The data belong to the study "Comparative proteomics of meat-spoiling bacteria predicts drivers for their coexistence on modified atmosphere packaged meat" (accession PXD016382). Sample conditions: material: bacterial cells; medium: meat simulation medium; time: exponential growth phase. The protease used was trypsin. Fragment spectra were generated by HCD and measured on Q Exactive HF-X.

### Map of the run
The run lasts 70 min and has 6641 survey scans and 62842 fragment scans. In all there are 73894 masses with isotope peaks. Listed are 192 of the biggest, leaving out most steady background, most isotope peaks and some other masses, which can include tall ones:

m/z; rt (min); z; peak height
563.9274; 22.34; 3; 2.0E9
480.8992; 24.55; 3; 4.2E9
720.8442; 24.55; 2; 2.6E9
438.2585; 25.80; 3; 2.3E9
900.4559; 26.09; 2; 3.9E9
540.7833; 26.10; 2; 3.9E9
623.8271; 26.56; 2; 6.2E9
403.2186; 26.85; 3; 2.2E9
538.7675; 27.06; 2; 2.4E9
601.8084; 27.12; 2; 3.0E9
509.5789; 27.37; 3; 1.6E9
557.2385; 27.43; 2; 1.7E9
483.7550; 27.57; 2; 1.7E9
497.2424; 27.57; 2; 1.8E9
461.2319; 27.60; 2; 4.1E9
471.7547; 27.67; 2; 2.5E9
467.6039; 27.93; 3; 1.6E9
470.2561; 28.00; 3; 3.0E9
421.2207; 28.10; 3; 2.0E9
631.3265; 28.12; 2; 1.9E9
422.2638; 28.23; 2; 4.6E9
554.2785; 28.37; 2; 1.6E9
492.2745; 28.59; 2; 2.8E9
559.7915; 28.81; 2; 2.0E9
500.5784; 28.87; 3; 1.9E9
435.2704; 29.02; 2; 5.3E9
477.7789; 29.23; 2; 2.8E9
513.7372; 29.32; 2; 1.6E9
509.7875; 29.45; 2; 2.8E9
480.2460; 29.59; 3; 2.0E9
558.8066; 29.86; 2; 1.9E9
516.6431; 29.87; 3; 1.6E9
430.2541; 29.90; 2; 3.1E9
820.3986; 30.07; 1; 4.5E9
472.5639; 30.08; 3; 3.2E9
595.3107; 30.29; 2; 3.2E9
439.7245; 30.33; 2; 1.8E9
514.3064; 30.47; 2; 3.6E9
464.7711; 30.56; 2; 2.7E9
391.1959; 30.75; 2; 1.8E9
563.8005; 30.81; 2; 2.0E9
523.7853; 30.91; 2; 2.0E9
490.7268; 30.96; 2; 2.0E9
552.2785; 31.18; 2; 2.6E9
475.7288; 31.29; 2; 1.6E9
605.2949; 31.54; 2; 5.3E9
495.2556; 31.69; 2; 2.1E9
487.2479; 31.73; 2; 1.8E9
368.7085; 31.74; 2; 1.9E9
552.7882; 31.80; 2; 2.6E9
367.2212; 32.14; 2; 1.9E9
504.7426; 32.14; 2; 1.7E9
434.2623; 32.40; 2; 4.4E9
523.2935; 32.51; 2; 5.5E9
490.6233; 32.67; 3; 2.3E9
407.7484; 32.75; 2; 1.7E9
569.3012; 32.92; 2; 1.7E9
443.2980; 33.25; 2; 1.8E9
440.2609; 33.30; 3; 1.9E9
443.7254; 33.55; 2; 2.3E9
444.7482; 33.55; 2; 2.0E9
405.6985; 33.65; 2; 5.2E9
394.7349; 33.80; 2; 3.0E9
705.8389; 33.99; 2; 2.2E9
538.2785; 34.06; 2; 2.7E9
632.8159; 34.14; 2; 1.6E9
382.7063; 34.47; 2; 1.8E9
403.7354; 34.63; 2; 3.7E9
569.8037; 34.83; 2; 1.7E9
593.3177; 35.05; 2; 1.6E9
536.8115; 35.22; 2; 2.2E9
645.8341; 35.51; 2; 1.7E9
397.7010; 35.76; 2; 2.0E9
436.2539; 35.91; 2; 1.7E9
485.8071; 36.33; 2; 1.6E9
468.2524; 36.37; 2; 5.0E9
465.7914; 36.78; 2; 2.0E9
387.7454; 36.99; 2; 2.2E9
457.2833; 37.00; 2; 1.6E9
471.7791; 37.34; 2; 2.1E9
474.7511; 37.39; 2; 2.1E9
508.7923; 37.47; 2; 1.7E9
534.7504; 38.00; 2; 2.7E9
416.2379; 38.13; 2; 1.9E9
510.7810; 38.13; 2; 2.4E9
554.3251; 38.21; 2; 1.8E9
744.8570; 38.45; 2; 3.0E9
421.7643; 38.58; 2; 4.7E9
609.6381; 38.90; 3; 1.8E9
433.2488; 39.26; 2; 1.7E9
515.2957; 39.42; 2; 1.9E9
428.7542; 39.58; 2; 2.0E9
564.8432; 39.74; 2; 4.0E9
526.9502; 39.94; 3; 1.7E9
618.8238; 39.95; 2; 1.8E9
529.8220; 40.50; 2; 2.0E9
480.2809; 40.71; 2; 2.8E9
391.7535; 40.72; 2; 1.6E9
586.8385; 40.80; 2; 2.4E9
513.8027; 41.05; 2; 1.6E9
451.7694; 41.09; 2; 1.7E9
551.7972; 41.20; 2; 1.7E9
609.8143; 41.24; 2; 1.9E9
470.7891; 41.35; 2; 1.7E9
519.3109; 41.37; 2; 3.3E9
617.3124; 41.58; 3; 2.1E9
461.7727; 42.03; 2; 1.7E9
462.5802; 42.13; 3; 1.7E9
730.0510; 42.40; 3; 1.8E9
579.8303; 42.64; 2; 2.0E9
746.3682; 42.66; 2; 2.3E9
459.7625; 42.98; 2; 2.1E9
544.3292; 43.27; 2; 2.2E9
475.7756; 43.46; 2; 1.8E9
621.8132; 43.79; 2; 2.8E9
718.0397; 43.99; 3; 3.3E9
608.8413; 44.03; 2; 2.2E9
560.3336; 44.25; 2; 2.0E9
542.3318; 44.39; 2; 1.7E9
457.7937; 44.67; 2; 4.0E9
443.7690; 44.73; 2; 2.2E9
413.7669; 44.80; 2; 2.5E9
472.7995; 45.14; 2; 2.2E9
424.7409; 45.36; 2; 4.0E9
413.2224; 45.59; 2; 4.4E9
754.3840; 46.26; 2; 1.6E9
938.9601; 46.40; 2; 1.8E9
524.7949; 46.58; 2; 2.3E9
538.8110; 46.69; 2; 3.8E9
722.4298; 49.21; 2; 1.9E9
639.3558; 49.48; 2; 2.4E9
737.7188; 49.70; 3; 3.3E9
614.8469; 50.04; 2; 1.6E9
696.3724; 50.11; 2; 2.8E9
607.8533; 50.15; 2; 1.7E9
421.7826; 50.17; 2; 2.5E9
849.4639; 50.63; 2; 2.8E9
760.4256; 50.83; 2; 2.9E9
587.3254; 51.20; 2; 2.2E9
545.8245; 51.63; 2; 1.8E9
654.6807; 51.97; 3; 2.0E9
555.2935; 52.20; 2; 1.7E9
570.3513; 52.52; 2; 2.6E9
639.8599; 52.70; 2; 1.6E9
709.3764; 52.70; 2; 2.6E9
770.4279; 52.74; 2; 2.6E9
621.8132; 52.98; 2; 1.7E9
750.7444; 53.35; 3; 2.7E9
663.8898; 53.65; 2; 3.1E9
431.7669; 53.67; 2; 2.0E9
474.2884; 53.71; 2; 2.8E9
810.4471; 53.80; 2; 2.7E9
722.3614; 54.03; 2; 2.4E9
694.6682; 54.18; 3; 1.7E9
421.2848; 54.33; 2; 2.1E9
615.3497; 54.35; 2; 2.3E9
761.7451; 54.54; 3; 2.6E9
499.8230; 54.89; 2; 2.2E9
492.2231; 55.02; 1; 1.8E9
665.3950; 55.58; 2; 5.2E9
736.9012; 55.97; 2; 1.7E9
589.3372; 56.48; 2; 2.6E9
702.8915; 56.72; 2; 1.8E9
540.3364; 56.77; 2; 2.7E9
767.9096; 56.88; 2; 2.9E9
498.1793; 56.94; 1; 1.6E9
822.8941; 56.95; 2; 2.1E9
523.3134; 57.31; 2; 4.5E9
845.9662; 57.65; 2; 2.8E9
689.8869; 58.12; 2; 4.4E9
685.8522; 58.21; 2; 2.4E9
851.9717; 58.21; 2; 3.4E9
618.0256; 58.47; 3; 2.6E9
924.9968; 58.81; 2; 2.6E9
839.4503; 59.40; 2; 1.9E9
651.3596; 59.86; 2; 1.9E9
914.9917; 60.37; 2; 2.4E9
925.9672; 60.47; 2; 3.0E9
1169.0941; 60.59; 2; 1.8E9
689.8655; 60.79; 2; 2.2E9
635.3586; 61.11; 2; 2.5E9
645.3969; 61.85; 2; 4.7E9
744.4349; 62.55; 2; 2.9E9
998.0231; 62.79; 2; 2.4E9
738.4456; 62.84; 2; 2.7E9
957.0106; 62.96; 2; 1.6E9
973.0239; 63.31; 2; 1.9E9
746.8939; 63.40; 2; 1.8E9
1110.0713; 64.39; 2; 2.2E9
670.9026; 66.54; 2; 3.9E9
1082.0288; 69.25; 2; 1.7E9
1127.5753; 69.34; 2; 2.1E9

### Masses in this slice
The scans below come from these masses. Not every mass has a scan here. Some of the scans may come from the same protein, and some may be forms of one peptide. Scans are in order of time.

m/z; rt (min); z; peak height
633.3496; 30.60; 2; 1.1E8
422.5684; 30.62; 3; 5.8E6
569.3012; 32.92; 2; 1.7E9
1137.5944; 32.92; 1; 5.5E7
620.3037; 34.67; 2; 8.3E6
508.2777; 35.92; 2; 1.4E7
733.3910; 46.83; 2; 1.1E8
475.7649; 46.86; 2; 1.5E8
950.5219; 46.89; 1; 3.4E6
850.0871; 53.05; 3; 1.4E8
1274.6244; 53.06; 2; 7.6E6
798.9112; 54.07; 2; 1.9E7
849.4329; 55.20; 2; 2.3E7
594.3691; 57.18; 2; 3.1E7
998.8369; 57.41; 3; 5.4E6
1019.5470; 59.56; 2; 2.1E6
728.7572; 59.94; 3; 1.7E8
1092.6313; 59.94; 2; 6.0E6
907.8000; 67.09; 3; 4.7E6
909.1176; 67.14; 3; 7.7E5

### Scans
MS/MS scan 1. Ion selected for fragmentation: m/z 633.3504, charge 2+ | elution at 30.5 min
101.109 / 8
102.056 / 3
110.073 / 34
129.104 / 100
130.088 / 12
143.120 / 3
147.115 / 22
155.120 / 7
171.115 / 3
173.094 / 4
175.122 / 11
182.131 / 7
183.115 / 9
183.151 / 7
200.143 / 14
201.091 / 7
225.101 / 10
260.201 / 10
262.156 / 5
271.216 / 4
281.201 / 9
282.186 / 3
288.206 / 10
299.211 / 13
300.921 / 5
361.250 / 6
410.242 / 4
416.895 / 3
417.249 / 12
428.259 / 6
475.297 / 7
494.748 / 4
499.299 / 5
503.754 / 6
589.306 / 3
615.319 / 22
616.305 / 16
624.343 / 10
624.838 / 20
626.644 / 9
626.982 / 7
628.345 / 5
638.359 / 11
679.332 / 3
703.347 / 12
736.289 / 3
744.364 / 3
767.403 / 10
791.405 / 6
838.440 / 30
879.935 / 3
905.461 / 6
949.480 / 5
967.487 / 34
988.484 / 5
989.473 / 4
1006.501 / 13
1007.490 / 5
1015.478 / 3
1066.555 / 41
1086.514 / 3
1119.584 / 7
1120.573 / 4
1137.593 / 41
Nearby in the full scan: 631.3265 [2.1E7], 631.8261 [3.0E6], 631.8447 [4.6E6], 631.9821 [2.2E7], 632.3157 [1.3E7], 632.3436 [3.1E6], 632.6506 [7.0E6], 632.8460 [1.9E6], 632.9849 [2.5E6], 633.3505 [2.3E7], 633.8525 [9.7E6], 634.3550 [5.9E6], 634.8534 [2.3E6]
Ranked matches:
* KAVEAEYNTLK (confidence 0.99)
Protein: Foldase protein PrsA (prsA, A0AAW9K2S6)
Peak assignments:
m/z 101.109: a1
m/z 102.056: immonium E
m/z 129.104: y1-H2O
m/z 130.088: y1-NH3
m/z 143.120: internal-AV-CO
m/z 147.115: y1
m/z 171.115: internal-AV
m/z 173.094: internal-EA-CO
m/z 182.131: b2-H2O
m/z 183.115: b2-NH3
m/z 200.143: b2
m/z 201.091: internal-EA
m/z 260.201: y2
m/z 271.216: a3
m/z 281.201: b3-H2O
m/z 282.186: b3-NH3
m/z 299.211: b3
m/z 361.250: y3
m/z 410.242: b4-H2O
m/z 428.259: b4
m/z 475.297: y4
m/z 494.748: b9-H2O²⁺
m/z 499.299: b5
m/z 503.754: b9²⁺
m/z 624.343: prec-H2O²⁺
m/z 624.838: prec-NH3²⁺
m/z 628.345: b6
m/z 638.359: y5
m/z 767.403: y6
m/z 791.405: b7
m/z 838.440: y7
m/z 905.461: b8
m/z 949.480: y8-H2O
m/z 967.487: y8
m/z 988.484: b9-H2O
m/z 989.473: b9-NH3
m/z 1006.501: b9
m/z 1066.555: y9
m/z 1119.584: b10
m/z 1120.573: y10-NH3
m/z 1137.593: y10

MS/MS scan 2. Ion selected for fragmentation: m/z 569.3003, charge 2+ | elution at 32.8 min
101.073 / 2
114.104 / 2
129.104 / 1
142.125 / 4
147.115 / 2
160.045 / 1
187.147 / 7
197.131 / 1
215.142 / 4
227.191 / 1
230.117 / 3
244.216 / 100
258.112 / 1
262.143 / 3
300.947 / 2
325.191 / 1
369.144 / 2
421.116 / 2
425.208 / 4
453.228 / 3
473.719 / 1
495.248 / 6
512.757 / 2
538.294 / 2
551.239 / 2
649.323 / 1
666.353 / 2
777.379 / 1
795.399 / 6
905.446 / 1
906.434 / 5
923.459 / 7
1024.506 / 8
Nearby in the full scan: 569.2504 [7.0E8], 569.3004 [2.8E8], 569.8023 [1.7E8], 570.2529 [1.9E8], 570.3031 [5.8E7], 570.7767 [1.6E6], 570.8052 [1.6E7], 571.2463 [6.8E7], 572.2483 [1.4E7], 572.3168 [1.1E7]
Ranked matches:
* ITQEQLYDK (confidence 0.99)
Protein: Foldase protein PrsA (prsA, A0AAW9K2S6)
Peak assignments:
m/z 101.073: immonium Q
m/z 129.104: y1-H2O
m/z 147.115: y1
m/z 187.147: a2
m/z 197.131: b2-H2O
m/z 215.142: b2
m/z 262.143: y2
m/z 325.191: b3-H2O
m/z 425.208: y3
m/z 453.228: y7-H2O²⁺
m/z 512.757: y8²⁺
m/z 538.294: y4
m/z 649.323: y5-NH3
m/z 666.353: y5
m/z 795.399: y6
m/z 905.446: y7-H2O
m/z 906.434: y7-NH3
m/z 923.459: y7
m/z 1024.506: y8

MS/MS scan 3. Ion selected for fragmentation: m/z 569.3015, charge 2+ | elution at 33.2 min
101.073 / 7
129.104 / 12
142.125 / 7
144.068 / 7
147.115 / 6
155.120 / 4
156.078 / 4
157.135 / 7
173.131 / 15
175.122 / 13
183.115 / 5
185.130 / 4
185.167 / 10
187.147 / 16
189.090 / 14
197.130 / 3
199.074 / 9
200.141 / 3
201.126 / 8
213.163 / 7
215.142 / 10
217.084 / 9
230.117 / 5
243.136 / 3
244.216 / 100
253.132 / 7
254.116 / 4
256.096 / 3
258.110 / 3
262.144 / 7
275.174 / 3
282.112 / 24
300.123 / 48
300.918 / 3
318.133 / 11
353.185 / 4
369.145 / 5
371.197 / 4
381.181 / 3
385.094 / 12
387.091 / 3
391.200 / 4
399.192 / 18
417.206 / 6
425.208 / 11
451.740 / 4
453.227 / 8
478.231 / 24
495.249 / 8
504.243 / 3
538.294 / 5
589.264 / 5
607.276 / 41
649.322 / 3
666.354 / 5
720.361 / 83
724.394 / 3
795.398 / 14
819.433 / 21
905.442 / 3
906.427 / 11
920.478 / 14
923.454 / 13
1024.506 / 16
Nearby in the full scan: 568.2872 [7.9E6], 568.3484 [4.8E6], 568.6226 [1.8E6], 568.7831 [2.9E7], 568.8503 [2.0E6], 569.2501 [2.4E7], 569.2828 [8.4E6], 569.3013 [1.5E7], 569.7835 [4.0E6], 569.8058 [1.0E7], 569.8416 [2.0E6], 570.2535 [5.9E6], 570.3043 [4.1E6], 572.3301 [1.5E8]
Same precursor as scan 2 and at about the same time. Recurring here: that scan's y1, y2, y3, y4, y5, y6, y7 and y8.
Ranked matches:
* ITQEQLYDK (confidence 0.99)
Protein: Foldase protein PrsA (prsA, A0AAW9K2S6)
Peak assignments:
m/z 101.073: immonium Q
m/z 129.104: y1-H2O
m/z 147.115: y1
m/z 187.147: a2
m/z 197.130: b2-H2O
m/z 215.142: b2
m/z 262.144: y2
m/z 425.208: y3
m/z 453.227: y7-H2O²⁺
m/z 504.243: y8-NH3²⁺
m/z 538.294: y4
m/z 649.322: y5-NH3
m/z 666.354: y5
m/z 795.398: y6
m/z 905.442: y7-H2O
m/z 906.427: y7-NH3
m/z 923.454: y7
m/z 1024.506: y8
Likely interfering peptide: DTTVLESTDR [z=2] - y1 175.122, b2 217.084, b3 318.133, y3 391.200, b4 417.206, y4 478.231, y5 607.276, y6 720.361, y7 819.433, y8 920.478

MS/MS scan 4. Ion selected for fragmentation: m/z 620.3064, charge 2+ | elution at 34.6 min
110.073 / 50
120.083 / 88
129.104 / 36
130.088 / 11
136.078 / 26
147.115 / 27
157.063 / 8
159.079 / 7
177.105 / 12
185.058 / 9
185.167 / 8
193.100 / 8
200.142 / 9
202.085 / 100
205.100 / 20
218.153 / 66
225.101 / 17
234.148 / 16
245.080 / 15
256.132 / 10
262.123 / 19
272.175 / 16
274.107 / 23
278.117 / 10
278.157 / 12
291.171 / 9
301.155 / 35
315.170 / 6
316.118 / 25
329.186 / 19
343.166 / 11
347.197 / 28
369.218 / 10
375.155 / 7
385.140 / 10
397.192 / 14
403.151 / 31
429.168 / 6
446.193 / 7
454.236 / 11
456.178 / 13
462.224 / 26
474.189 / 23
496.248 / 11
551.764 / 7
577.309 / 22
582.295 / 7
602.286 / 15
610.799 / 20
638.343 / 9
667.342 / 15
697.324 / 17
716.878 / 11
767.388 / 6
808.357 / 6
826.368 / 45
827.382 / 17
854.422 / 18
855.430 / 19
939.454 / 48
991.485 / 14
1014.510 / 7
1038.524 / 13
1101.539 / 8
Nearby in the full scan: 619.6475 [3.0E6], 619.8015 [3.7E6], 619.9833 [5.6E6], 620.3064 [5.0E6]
Ranked matches:
* SNVLEDQYGSK (confidence 0.99)
Protein: Foldase protein PrsA (prsA, A0AAW9K2S6)
Peak assignments:
m/z 129.104: y1-H2O
m/z 130.088: y1-NH3
m/z 136.078: immonium Y
m/z 147.115: y1
m/z 185.058: b2-NH3
m/z 202.085: b2
m/z 234.148: y2
m/z 291.171: y3
m/z 301.155: b3
m/z 454.236: y4
m/z 582.295: y5
m/z 697.324: y6
m/z 808.357: y7-H2O
m/z 826.368: y7
m/z 939.454: y8
m/z 1038.524: y9

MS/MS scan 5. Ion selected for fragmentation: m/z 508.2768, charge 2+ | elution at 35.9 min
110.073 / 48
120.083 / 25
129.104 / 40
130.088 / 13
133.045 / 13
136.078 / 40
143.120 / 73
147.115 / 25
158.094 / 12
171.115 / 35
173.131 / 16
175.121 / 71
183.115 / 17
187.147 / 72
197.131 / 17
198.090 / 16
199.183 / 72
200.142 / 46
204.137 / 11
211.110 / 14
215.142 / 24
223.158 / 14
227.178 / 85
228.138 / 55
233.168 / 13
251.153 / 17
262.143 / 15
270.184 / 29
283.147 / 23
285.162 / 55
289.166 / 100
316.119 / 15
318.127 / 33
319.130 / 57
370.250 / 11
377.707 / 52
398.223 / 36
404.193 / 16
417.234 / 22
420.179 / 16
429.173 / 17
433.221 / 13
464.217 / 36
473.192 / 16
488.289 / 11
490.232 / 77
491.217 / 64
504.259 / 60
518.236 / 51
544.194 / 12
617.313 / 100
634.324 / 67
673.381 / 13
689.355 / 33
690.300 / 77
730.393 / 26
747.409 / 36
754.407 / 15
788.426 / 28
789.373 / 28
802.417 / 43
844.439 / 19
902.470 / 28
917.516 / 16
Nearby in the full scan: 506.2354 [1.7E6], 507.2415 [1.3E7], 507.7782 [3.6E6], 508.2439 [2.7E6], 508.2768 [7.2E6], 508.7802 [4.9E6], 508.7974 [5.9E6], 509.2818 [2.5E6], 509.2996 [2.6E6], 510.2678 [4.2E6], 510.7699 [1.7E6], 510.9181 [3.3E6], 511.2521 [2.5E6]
Ranked matches:
* ILVPSEDDK (confidence 0.65)
Protein: Beta sliding clamp (dnaN, A0AAW9JT78), if the peptide is right
Peak assignments:
m/z 129.104: y1-H2O
m/z 130.088: y1-NH3
m/z 147.115: y1
m/z 199.183: a2
m/z 227.178: b2
m/z 262.143: y2
m/z 690.300: y6
m/z 754.407: b7
m/z 789.373: y7

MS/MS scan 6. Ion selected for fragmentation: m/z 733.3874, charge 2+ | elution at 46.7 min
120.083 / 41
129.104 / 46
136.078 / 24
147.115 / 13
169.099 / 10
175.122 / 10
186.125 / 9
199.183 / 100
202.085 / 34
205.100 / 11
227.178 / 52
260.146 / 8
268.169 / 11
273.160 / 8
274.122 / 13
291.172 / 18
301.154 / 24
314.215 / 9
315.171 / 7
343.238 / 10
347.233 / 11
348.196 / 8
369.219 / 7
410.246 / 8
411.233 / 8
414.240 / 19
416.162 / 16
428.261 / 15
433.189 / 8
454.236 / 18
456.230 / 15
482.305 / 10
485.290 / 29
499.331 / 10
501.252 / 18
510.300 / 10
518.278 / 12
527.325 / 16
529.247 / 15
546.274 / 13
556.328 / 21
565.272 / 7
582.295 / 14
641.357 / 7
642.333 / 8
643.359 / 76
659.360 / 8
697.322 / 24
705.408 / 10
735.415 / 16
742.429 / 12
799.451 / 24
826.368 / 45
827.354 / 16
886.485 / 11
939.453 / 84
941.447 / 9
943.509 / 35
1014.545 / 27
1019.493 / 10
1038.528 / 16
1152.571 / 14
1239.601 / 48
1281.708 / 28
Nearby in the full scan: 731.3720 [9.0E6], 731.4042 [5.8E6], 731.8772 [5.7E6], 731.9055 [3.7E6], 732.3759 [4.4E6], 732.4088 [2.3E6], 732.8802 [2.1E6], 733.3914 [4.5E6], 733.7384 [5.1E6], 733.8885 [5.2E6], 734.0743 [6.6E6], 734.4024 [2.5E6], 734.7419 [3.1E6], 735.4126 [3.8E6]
Relative to scan 4, this peptide measures about 226.16 Da heavier. Shared peaks include scan 4's y1, y3, y4, y5, y6, y7, y8 and y9. Shifted by that mass: that scan's b3 to 527.325 (b5 here).
Ranked matches:
* LLSNVLEDQYGSK (confidence 0.99)
Protein: Foldase protein PrsA (prsA, A0AAW9K2S6)
Peak assignments:
m/z 129.104: y1-H2O
m/z 136.078: immonium Y
m/z 147.115: y1
m/z 199.183: a2
m/z 202.085: internal-SN
m/z 227.178: b2
m/z 273.160: y3-H2O
m/z 291.172: y3
m/z 301.154: internal-SNV
m/z 314.215: b3
m/z 315.171: internal-LSN
m/z 410.246: b4-H2O
m/z 411.233: b4-NH3
m/z 414.240: internal-LSNV
m/z 454.236: y4
m/z 499.331: a5
m/z 510.300: b5-NH3
m/z 527.325: b5
m/z 565.272: y5-NH3
m/z 582.295: y5
m/z 697.322: y6
m/z 826.368: y7
m/z 939.453: y8
m/z 1038.528: y9
m/z 1152.571: y10
m/z 1239.601: y11

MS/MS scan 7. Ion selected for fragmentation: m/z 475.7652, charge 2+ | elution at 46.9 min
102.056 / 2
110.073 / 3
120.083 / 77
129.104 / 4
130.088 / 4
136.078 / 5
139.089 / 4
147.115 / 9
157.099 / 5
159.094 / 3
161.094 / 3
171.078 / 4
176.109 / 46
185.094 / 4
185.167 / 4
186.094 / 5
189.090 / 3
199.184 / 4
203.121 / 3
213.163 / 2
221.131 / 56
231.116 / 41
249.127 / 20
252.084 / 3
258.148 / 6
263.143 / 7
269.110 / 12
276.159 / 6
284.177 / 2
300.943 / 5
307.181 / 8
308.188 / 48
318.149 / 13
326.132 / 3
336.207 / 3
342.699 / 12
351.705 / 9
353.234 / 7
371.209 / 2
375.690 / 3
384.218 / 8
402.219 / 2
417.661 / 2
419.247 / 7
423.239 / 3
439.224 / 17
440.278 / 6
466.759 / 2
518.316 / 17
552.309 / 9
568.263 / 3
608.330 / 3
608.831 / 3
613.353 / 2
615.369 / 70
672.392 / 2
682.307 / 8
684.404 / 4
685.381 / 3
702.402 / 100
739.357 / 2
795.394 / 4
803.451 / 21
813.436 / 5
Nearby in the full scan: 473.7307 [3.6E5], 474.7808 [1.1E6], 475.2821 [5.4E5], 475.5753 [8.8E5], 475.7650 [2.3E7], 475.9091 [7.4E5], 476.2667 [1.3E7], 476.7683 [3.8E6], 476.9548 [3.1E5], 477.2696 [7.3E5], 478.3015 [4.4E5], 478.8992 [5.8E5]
Ranked matches:
* FTSPVRPF (confidence 0.99)
Protein: Beta sliding clamp (dnaN, A0AAW9JT78)
Peak assignments:
m/z 120.083: immonium F
m/z 157.099: internal-SP-CO
m/z 161.094: internal-TS-CO
m/z 171.078: internal-TS-H2O
m/z 185.094: internal-SP
m/z 189.090: internal-TS
m/z 221.131: a2
m/z 231.116: b2-H2O
m/z 249.127: b2
m/z 263.143: y2
m/z 308.188: y5²⁺
m/z 318.149: b3-H2O
m/z 342.699: y6-H2O²⁺
m/z 351.705: y6²⁺
m/z 353.234: internal-PVR
m/z 384.218: b7-H2O²⁺
m/z 402.219: y3-NH3
m/z 419.247: y3
m/z 466.759: prec-H2O²⁺
m/z 518.316: y4
m/z 615.369: y5
m/z 685.381: y6-NH3
m/z 702.402: y6
m/z 803.451: y7

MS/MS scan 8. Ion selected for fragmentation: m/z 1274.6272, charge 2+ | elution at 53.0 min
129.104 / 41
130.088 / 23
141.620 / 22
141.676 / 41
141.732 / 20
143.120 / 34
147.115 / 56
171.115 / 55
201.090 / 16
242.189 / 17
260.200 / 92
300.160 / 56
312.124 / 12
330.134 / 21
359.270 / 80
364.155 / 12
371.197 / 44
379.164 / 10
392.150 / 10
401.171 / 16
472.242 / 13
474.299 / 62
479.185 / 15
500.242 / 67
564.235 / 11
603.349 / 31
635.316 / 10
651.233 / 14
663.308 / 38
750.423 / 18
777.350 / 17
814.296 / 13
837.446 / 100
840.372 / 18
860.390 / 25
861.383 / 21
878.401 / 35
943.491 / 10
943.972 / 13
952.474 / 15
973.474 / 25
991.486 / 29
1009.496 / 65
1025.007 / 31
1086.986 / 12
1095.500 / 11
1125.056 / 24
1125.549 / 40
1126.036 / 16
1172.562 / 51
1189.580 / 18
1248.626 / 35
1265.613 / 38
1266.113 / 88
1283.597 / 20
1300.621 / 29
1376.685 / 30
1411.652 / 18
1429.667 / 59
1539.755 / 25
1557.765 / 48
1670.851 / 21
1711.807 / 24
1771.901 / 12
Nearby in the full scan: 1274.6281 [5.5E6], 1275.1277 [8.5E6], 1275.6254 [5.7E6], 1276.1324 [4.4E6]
Ranked matches:
* AVEAEYNTLKEQYGDSFEDVLK (confidence 0.99)
Protein: Foldase protein PrsA (prsA, A0AAW9K2S6)
Peak assignments:
m/z 129.104: y1-H2O
m/z 130.088: y1-NH3
m/z 143.120: a2
m/z 147.115: y1
m/z 171.115: b2
m/z 201.090: internal-EA
m/z 242.189: y2-H2O
m/z 260.200: y2
m/z 300.160: b3
m/z 312.124: internal-EAE-H2O
m/z 330.134: internal-EAE
m/z 359.270: y3
m/z 364.155: internal-AEY
m/z 371.197: b4
m/z 379.164: internal-YNT
m/z 392.150: internal-FED
m/z 474.299: y4
m/z 479.185: internal-DSFE
m/z 500.242: b5
m/z 635.316: a6
m/z 663.308: b6
m/z 777.350: b7
m/z 837.446: y7
m/z 860.390: b8-H2O
m/z 878.401: b8
m/z 952.474: y8
m/z 973.474: b9-H2O
m/z 991.486: b9
m/z 1009.496: y9
m/z 1025.007: y17²⁺
m/z 1086.986: b19-NH3²⁺
m/z 1095.500: b19²⁺
m/z 1125.056: y19²⁺
m/z 1125.549: y19²⁺ isotope
m/z 1172.562: y10
m/z 1189.580: y20²⁺
m/z 1248.626: b11
m/z 1265.613: prec-H2O²⁺
m/z 1266.113: prec-NH3²⁺
m/z 1283.597: y11-NH3
m/z 1300.621: y11
m/z 1376.685: b12
m/z 1411.652: y12-H2O
m/z 1429.667: y12
m/z 1539.755: b13
m/z 1557.765: y13
m/z 1670.851: y14
m/z 1711.807: b15
m/z 1771.901: y15

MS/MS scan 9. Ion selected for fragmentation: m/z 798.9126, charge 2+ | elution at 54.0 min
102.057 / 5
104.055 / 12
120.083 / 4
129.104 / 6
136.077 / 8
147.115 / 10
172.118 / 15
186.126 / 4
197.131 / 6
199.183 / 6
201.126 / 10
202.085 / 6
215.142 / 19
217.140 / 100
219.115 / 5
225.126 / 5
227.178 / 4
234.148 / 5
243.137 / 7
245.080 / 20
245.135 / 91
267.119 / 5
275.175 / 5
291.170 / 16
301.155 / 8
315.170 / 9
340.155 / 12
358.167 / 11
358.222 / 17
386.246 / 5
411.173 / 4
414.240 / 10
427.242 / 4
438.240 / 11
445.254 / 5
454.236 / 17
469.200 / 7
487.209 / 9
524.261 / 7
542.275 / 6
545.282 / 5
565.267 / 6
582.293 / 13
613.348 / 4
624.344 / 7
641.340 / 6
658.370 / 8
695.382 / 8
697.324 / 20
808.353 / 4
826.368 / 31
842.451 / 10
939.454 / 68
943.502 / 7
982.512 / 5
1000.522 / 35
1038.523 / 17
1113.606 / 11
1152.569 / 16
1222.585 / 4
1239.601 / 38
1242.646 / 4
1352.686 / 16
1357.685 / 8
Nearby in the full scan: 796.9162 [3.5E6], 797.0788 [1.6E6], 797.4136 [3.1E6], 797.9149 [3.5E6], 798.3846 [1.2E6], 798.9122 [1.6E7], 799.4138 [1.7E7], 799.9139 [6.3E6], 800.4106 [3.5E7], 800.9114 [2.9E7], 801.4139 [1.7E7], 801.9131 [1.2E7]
Relative to scan 6, the neutral mass is about 131.05 Da heavier. The peaks in common include that scan's y4, y5, y6, y7, y8, y9, y10 and y11. Moved by the same mass: scan 6's b2 to 358.222 (b3 here), b3 to 445.254 (b4 here), b5 to 658.370 (b6 here).
Ranked matches:
* MLLSNVLEDQYGSK (confidence 0.99)
Protein: Foldase protein PrsA (prsA, A0AAW9K2S6)
Peak assignments:
m/z 102.057: immonium E
m/z 104.055: immonium M
m/z 129.104: y1-H2O
m/z 136.077: immonium Y
m/z 147.115: y1
m/z 199.183: internal-LL-CO
m/z 201.126: internal-LS
m/z 202.085: internal-SN
m/z 215.142: internal-LE-CO
m/z 217.140: a2
m/z 225.126: internal-LE-H2O
m/z 227.178: internal-LL
m/z 234.148: y2
m/z 243.137: internal-LE
m/z 245.080: internal-ED
m/z 245.135: b2
m/z 291.170: y3
m/z 301.155: internal-SNV
m/z 315.170: internal-LSN
m/z 340.155: internal-LED-H2O
m/z 358.167: internal-LED
m/z 358.222: b3
m/z 414.240: internal-LSNV
m/z 427.242: b4-H2O
m/z 445.254: b4
m/z 454.236: y4
m/z 542.275: b5-NH3
m/z 565.267: y5-NH3
m/z 582.293: y5
m/z 641.340: b6-NH3
m/z 658.370: b6
m/z 697.324: y6
m/z 808.353: y7-H2O
m/z 826.368: y7
m/z 939.454: y8
m/z 1038.523: y9
m/z 1152.569: y10
m/z 1222.585: y11-NH3
m/z 1239.601: y11
m/z 1352.686: y12

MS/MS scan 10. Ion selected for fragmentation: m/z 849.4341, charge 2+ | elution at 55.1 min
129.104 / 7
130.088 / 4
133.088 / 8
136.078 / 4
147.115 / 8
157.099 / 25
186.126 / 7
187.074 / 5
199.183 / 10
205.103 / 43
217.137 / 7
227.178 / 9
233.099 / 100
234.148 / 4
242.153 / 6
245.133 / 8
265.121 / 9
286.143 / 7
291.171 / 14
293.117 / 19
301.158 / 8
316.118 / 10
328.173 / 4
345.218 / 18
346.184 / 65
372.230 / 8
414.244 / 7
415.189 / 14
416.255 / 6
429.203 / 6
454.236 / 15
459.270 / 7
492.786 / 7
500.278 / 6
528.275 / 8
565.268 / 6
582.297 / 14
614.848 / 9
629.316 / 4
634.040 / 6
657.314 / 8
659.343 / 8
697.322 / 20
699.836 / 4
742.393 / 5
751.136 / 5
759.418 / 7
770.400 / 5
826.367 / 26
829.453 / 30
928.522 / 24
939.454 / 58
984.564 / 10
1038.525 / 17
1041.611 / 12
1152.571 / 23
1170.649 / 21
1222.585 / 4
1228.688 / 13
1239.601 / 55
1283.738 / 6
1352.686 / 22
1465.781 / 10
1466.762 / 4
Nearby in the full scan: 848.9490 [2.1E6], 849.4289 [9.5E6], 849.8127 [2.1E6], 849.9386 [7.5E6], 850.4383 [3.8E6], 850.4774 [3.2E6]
Compared with scan 9, this peptide measures about 101.04 Da heavier. Recurring here: scan 9's y5, y6, y7, y8, y9, y10, y11 and y12. Shifted by that mass: scan 9's b2 to 346.184 (b3 here), b3 to 459.270 (b4 here), b6 to 759.418 (b7 here).
Ranked matches:
* TMLLSNVLEDQYGSK (confidence 0.99)
Protein: Foldase protein PrsA (prsA, A0AAW9K2S6)
Peak assignments:
m/z 129.104: y1-H2O
m/z 130.088: y1-NH3
m/z 136.078: immonium Y
m/z 147.115: y1
m/z 199.183: internal-LL-CO
m/z 205.103: a2
m/z 227.178: internal-LL
m/z 233.099: b2
m/z 234.148: y2
m/z 245.133: internal-ML
m/z 291.171: y3
m/z 328.173: b3-H2O
m/z 346.184: b3
m/z 454.236: y4
m/z 459.270: b4
m/z 565.268: y5-NH3
m/z 582.297: y5
m/z 697.322: y6
m/z 742.393: b7-NH3
m/z 759.418: b7
m/z 826.367: y7
m/z 939.454: y8
m/z 1038.525: y9
m/z 1152.571: y10
m/z 1222.585: y11-NH3
m/z 1239.601: y11
m/z 1352.686: y12
m/z 1465.781: y13

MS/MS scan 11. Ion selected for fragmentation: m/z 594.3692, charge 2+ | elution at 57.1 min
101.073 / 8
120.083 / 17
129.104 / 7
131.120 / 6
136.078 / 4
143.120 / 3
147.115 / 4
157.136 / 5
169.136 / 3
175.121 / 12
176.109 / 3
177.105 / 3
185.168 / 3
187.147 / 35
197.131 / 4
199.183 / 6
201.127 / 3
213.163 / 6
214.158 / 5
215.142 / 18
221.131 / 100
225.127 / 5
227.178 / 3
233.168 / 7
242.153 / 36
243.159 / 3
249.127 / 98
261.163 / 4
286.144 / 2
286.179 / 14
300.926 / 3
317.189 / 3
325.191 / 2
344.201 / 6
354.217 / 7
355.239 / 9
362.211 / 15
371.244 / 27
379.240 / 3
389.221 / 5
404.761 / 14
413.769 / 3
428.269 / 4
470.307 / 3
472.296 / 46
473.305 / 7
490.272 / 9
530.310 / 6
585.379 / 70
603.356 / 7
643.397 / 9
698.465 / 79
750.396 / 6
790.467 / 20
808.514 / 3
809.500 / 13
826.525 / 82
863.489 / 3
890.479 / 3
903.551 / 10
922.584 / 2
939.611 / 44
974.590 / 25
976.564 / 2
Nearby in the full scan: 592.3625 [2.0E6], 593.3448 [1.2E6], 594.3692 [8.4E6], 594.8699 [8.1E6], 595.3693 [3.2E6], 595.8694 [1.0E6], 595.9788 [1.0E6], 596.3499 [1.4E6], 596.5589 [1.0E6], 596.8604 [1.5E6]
Ranked matches:
* TFIQLITPVR (confidence 0.99)
Protein: Beta sliding clamp (dnaN, A0AAW9JT78)
Peak assignments:
m/z 101.073: immonium Q
m/z 120.083: immonium F
m/z 169.136: internal-PV-CO
m/z 175.121: y1
m/z 197.131: internal-PV
m/z 199.183: internal-LI-CO
m/z 214.158: internal-IQ-CO
m/z 221.131: a2
m/z 227.178: internal-LI
m/z 233.168: internal-FI-CO
m/z 242.153: internal-IQ
m/z 249.127: b2
m/z 261.163: internal-FI
m/z 344.201: b3-H2O
m/z 354.217: y3-NH3
m/z 355.239: internal-IQL
m/z 362.211: b3
m/z 371.244: y3
m/z 389.221: internal-FIQ
m/z 404.761: y7-H2O²⁺
m/z 413.769: y7²⁺
m/z 470.307: y8²⁺
m/z 472.296: y4
m/z 490.272: b4
m/z 585.379: y5
m/z 603.356: b5
m/z 698.465: y6
m/z 808.514: y7-H2O
m/z 809.500: y7-NH3
m/z 826.525: y7
m/z 922.584: y8-NH3
m/z 939.611: y8
Likely interfering peptide: TIALFINQIR [z=2] - b2 215.142, b3 286.179, y4 530.310, y5 643.397, y6 790.467, y7 903.551, y8 974.590

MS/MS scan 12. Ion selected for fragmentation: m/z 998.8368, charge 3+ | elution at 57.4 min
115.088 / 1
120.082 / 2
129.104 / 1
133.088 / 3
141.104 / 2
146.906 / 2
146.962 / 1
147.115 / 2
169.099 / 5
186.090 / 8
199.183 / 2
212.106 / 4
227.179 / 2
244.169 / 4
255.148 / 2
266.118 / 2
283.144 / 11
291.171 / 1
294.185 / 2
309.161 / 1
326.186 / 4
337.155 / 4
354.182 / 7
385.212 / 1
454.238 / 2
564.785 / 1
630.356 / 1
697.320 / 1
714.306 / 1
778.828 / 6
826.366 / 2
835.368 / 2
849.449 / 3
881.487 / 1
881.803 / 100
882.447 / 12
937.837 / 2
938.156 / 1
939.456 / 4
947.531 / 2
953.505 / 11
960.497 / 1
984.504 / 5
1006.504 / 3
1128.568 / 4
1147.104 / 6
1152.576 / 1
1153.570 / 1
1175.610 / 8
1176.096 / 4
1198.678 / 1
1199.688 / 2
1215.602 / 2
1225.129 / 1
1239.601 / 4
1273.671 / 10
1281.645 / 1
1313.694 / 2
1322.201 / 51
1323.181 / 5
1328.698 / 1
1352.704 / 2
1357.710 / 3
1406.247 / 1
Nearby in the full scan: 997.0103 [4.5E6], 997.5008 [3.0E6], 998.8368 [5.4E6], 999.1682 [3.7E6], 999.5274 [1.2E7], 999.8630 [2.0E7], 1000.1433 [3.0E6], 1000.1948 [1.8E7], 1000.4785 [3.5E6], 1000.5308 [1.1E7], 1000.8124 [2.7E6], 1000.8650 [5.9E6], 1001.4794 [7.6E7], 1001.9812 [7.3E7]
Relative to scan 10, this peptide measures about 1296.63 Da heavier. The peaks in common include scan 10's y3, y4, y6, y7, y8, y10, y11 and y12.
Ranked matches:
* M(+15.99)KDQYGTTVLQTM(+15.99)LLSNVLEDQYGSK (confidence 0.90)
Protein: Foldase protein PrsA (prsA, A0AAW9K2S6)
Peak assignments:
m/z 129.104: y1-H2O
m/z 147.115: y1
m/z 283.144: y5-NH3²⁺
m/z 291.171: y3
m/z 454.238: y4
m/z 697.320: y6
m/z 826.366: y7
m/z 939.456: y8
m/z 1128.568: y20²⁺
m/z 1152.576: y10
m/z 1153.570: b10
m/z 1239.601: y11
m/z 1281.645: b11
m/z 1352.704: y12

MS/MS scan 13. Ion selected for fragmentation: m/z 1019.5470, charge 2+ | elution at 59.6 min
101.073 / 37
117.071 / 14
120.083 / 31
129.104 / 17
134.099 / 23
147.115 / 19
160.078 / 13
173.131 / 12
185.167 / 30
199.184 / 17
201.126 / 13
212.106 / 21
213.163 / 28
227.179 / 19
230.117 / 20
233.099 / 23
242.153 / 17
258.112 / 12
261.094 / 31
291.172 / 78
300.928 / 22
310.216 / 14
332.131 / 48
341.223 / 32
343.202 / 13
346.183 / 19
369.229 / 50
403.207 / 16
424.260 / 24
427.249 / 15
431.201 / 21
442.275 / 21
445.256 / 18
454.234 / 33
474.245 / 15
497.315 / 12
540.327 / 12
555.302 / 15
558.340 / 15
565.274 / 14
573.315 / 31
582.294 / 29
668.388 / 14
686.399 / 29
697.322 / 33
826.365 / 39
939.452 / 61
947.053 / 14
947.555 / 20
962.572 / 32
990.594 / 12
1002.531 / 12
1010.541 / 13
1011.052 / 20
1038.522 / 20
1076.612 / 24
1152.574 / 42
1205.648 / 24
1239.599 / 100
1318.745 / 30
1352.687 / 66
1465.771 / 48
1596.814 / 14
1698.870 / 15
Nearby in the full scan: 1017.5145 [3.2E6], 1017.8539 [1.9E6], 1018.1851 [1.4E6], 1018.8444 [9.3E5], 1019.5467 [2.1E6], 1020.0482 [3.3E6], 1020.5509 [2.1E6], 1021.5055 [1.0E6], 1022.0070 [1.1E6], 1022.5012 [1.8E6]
Relative to scan 10, the neutral mass is about 340.23 Da heavier. Shared peaks include that scan's y6, y7, y8, y9, y10, y11, y12 and y13. Moved by the same mass: that scan's b2 to 573.315 (b5 here), b3 to 686.399 (b6 here).
Ranked matches:
* VLQTMLLSNVLEDQYGSK (confidence 0.99)
Protein: Foldase protein PrsA (prsA, A0AAW9K2S6)
Peak assignments:
m/z 101.073: immonium Q
m/z 129.104: y1-H2O
m/z 147.115: y1
m/z 173.131: internal-LS-CO
m/z 185.167: a2
m/z 199.184: internal-LL-CO
m/z 201.126: internal-LS
m/z 212.106: internal-QT-H2O
m/z 213.163: b2
m/z 227.179: internal-LL
m/z 230.117: internal-QT
m/z 233.099: internal-TM
m/z 242.153: internal-LQ
m/z 291.172: y3
m/z 341.223: b3
m/z 343.202: internal-LQT
m/z 346.183: internal-TML
m/z 424.260: b4-H2O
m/z 442.275: b4
m/z 445.256: internal-MLLS
m/z 454.234: y4
m/z 474.245: internal-LQTM
m/z 555.302: b5-H2O
m/z 565.274: y5-NH3
m/z 573.315: b5
m/z 582.294: y5
m/z 668.388: b6-H2O
m/z 686.399: b6
m/z 697.322: y6
m/z 826.365: y7
m/z 939.452: y8
m/z 1010.541: prec-H2O²⁺
m/z 1011.052: prec-H2O²⁺ isotope
m/z 1038.522: y9
m/z 1152.574: y10
m/z 1239.599: y11
m/z 1352.687: y12
m/z 1465.771: y13
m/z 1596.814: y14

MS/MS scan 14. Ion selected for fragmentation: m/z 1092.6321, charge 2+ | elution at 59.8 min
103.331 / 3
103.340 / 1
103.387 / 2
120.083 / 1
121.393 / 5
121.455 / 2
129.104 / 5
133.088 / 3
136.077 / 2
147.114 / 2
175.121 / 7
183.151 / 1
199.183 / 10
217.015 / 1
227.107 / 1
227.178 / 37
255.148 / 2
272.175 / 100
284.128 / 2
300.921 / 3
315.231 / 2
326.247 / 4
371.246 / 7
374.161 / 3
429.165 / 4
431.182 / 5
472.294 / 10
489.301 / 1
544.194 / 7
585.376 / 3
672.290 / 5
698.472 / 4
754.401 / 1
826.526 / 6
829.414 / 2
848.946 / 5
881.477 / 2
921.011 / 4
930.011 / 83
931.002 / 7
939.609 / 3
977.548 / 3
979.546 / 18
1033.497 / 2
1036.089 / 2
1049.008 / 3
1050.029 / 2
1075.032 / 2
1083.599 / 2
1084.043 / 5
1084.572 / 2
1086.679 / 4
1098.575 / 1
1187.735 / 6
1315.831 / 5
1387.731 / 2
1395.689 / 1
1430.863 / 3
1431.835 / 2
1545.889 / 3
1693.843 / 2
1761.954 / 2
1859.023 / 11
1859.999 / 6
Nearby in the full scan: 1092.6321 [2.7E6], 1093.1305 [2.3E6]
Against scan 11, the neutral mass is about 996.53 Da heavier. Recurring here: scan 11's y1, y3, y4, y5, y6, y7 and y8.
Ranked matches:
* ILVPSEDDKTFIQLITPVR (confidence 0.95)
Protein: Beta sliding clamp (dnaN, A0AAW9JT78)
Peak assignments:
m/z 120.083: immonium F
m/z 175.121: y1
m/z 199.183: a2
m/z 227.178: b2
m/z 326.247: b3
m/z 371.246: y3
m/z 429.165: internal-PSED
m/z 472.294: y4
m/z 544.194: internal-PSEDD
m/z 585.376: y5
m/z 672.290: internal-PSEDDK
m/z 698.472: y6
m/z 754.401: b7
m/z 826.526: y7
m/z 881.477: y15²⁺
m/z 921.011: y16-H2O²⁺
m/z 930.011: y16²⁺
m/z 939.609: y8
m/z 979.546: y17²⁺
m/z 1036.089: y18²⁺
m/z 1086.679: y9
m/z 1098.575: b10
m/z 1187.735: y10
m/z 1315.831: y11
m/z 1430.863: y12
m/z 1545.889: y13
m/z 1761.954: y15
m/z 1859.023: y16

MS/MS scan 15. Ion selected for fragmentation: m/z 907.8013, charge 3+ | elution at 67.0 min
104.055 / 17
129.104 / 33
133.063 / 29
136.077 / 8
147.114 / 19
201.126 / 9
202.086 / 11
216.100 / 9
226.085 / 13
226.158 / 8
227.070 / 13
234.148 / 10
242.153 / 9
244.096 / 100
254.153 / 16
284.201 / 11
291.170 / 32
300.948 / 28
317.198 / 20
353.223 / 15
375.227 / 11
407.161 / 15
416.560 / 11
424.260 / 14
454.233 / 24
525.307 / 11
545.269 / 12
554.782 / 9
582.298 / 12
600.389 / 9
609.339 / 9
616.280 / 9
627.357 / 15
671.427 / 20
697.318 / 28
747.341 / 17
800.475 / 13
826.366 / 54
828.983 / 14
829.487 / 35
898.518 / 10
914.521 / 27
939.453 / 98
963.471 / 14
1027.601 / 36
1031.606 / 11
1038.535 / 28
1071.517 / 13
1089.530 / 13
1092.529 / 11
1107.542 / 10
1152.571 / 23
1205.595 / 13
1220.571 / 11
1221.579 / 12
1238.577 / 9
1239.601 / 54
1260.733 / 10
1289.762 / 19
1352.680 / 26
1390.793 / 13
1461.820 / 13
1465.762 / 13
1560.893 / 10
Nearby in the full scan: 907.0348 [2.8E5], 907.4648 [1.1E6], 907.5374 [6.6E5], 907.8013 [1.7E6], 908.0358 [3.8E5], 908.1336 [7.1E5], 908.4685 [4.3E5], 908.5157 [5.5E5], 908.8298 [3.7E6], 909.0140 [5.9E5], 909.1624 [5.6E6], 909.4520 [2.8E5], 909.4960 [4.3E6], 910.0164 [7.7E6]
Ranked matches:
* DQYGTTVLQTM(+15.99)LLSNVLEDQYGSK with an M+2 precursor (confidence 0.90)
Protein: Foldase protein PrsA (prsA, A0AAW9K2S6)
Peak assignments:
m/z 104.055: immonium M
m/z 129.104: y1-H2O
m/z 136.077: immonium Y
m/z 147.114: y1
m/z 201.126: internal-TV
m/z 202.086: internal-SN
m/z 216.100: a2
m/z 226.085: b2-H2O
m/z 227.070: b2-NH3
m/z 234.148: y2
m/z 242.153: internal-LQ
m/z 244.096: b2
m/z 291.170: y3
m/z 407.161: b3
m/z 454.233: y4
m/z 582.298: y5
m/z 697.318: y6
m/z 747.341: b7-H2O
m/z 826.366: y7
m/z 939.453: y8
m/z 1089.530: b10-H2O
m/z 1107.542: b10
m/z 1152.571: y10
m/z 1221.579: y11-H2O
m/z 1239.601: y11
m/z 1352.680: y12
m/z 1465.762: y13

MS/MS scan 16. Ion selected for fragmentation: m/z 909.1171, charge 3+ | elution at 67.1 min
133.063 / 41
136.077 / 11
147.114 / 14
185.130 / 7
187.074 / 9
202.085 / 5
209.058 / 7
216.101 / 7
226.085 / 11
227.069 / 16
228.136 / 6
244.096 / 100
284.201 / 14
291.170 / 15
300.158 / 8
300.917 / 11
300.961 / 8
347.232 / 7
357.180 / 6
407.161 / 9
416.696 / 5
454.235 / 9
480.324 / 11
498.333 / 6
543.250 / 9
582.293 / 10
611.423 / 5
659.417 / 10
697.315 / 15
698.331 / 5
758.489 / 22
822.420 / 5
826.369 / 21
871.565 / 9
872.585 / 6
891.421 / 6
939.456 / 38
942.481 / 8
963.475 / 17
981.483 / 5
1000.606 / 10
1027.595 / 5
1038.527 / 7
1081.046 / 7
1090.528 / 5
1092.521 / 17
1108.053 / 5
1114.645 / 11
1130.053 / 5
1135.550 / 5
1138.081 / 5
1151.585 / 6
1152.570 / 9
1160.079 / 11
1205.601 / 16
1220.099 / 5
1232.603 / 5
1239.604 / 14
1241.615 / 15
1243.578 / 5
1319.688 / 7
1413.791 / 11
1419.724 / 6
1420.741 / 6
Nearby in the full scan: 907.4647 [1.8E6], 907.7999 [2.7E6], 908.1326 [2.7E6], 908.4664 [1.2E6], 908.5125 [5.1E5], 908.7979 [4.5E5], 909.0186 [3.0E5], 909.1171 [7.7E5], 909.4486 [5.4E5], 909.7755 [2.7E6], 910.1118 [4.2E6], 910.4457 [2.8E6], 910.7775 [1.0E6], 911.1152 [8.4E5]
Ranked matches: none found

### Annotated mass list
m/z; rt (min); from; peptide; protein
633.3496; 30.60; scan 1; KAVEAEYNTLK; prsA
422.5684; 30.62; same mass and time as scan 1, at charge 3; KAVEAEYNTLK; prsA
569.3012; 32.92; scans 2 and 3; ITQEQLYDK; prsA
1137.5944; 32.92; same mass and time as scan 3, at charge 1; ITQEQLYDK; prsA
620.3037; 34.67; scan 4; SNVLEDQYGSK; prsA
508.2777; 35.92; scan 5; ILVPSEDDK (uncertain); dnaN, if the peptide is right
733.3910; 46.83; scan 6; LLSNVLEDQYGSK; prsA
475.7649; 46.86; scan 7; FTSPVRPF; dnaN
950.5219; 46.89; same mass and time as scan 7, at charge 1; FTSPVRPF; dnaN
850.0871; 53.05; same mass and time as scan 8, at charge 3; AVEAEYNTLKEQYGDSFEDVLK; prsA
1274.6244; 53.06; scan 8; AVEAEYNTLKEQYGDSFEDVLK; prsA
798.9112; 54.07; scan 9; MLLSNVLEDQYGSK; prsA
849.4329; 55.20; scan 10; TMLLSNVLEDQYGSK; prsA
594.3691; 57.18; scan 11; TFIQLITPVR; dnaN
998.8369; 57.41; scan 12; M(+15.99)KDQYGTTVLQTM(+15.99)LLSNVLEDQYGSK; prsA
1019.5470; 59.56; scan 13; VLQTMLLSNVLEDQYGSK; prsA
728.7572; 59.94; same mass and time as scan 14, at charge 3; ILVPSEDDKTFIQLITPVR; dnaN
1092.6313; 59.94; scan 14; ILVPSEDDKTFIQLITPVR; dnaN
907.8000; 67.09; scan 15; DQYGTTVLQTM(+15.99)LLSNVLEDQYGSK with an M+2 precursor; prsA
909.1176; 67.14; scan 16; unknown; -

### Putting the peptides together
- Scans 1, 2, 3, 4, 6, 8, 9, 10, 12, 13 and 15: 10 peptides of Foldase protein PrsA (prsA, A0AAW9K2S6). These scans cover residues 35-69 and 73-95 of its 299 residues.
- Scans 7, 11 and 14: 3 peptides of Beta sliding clamp (dnaN, A0AAW9JT78). These scans cover residues 352-378 of its 380 residues. Scan 5 may belong here too.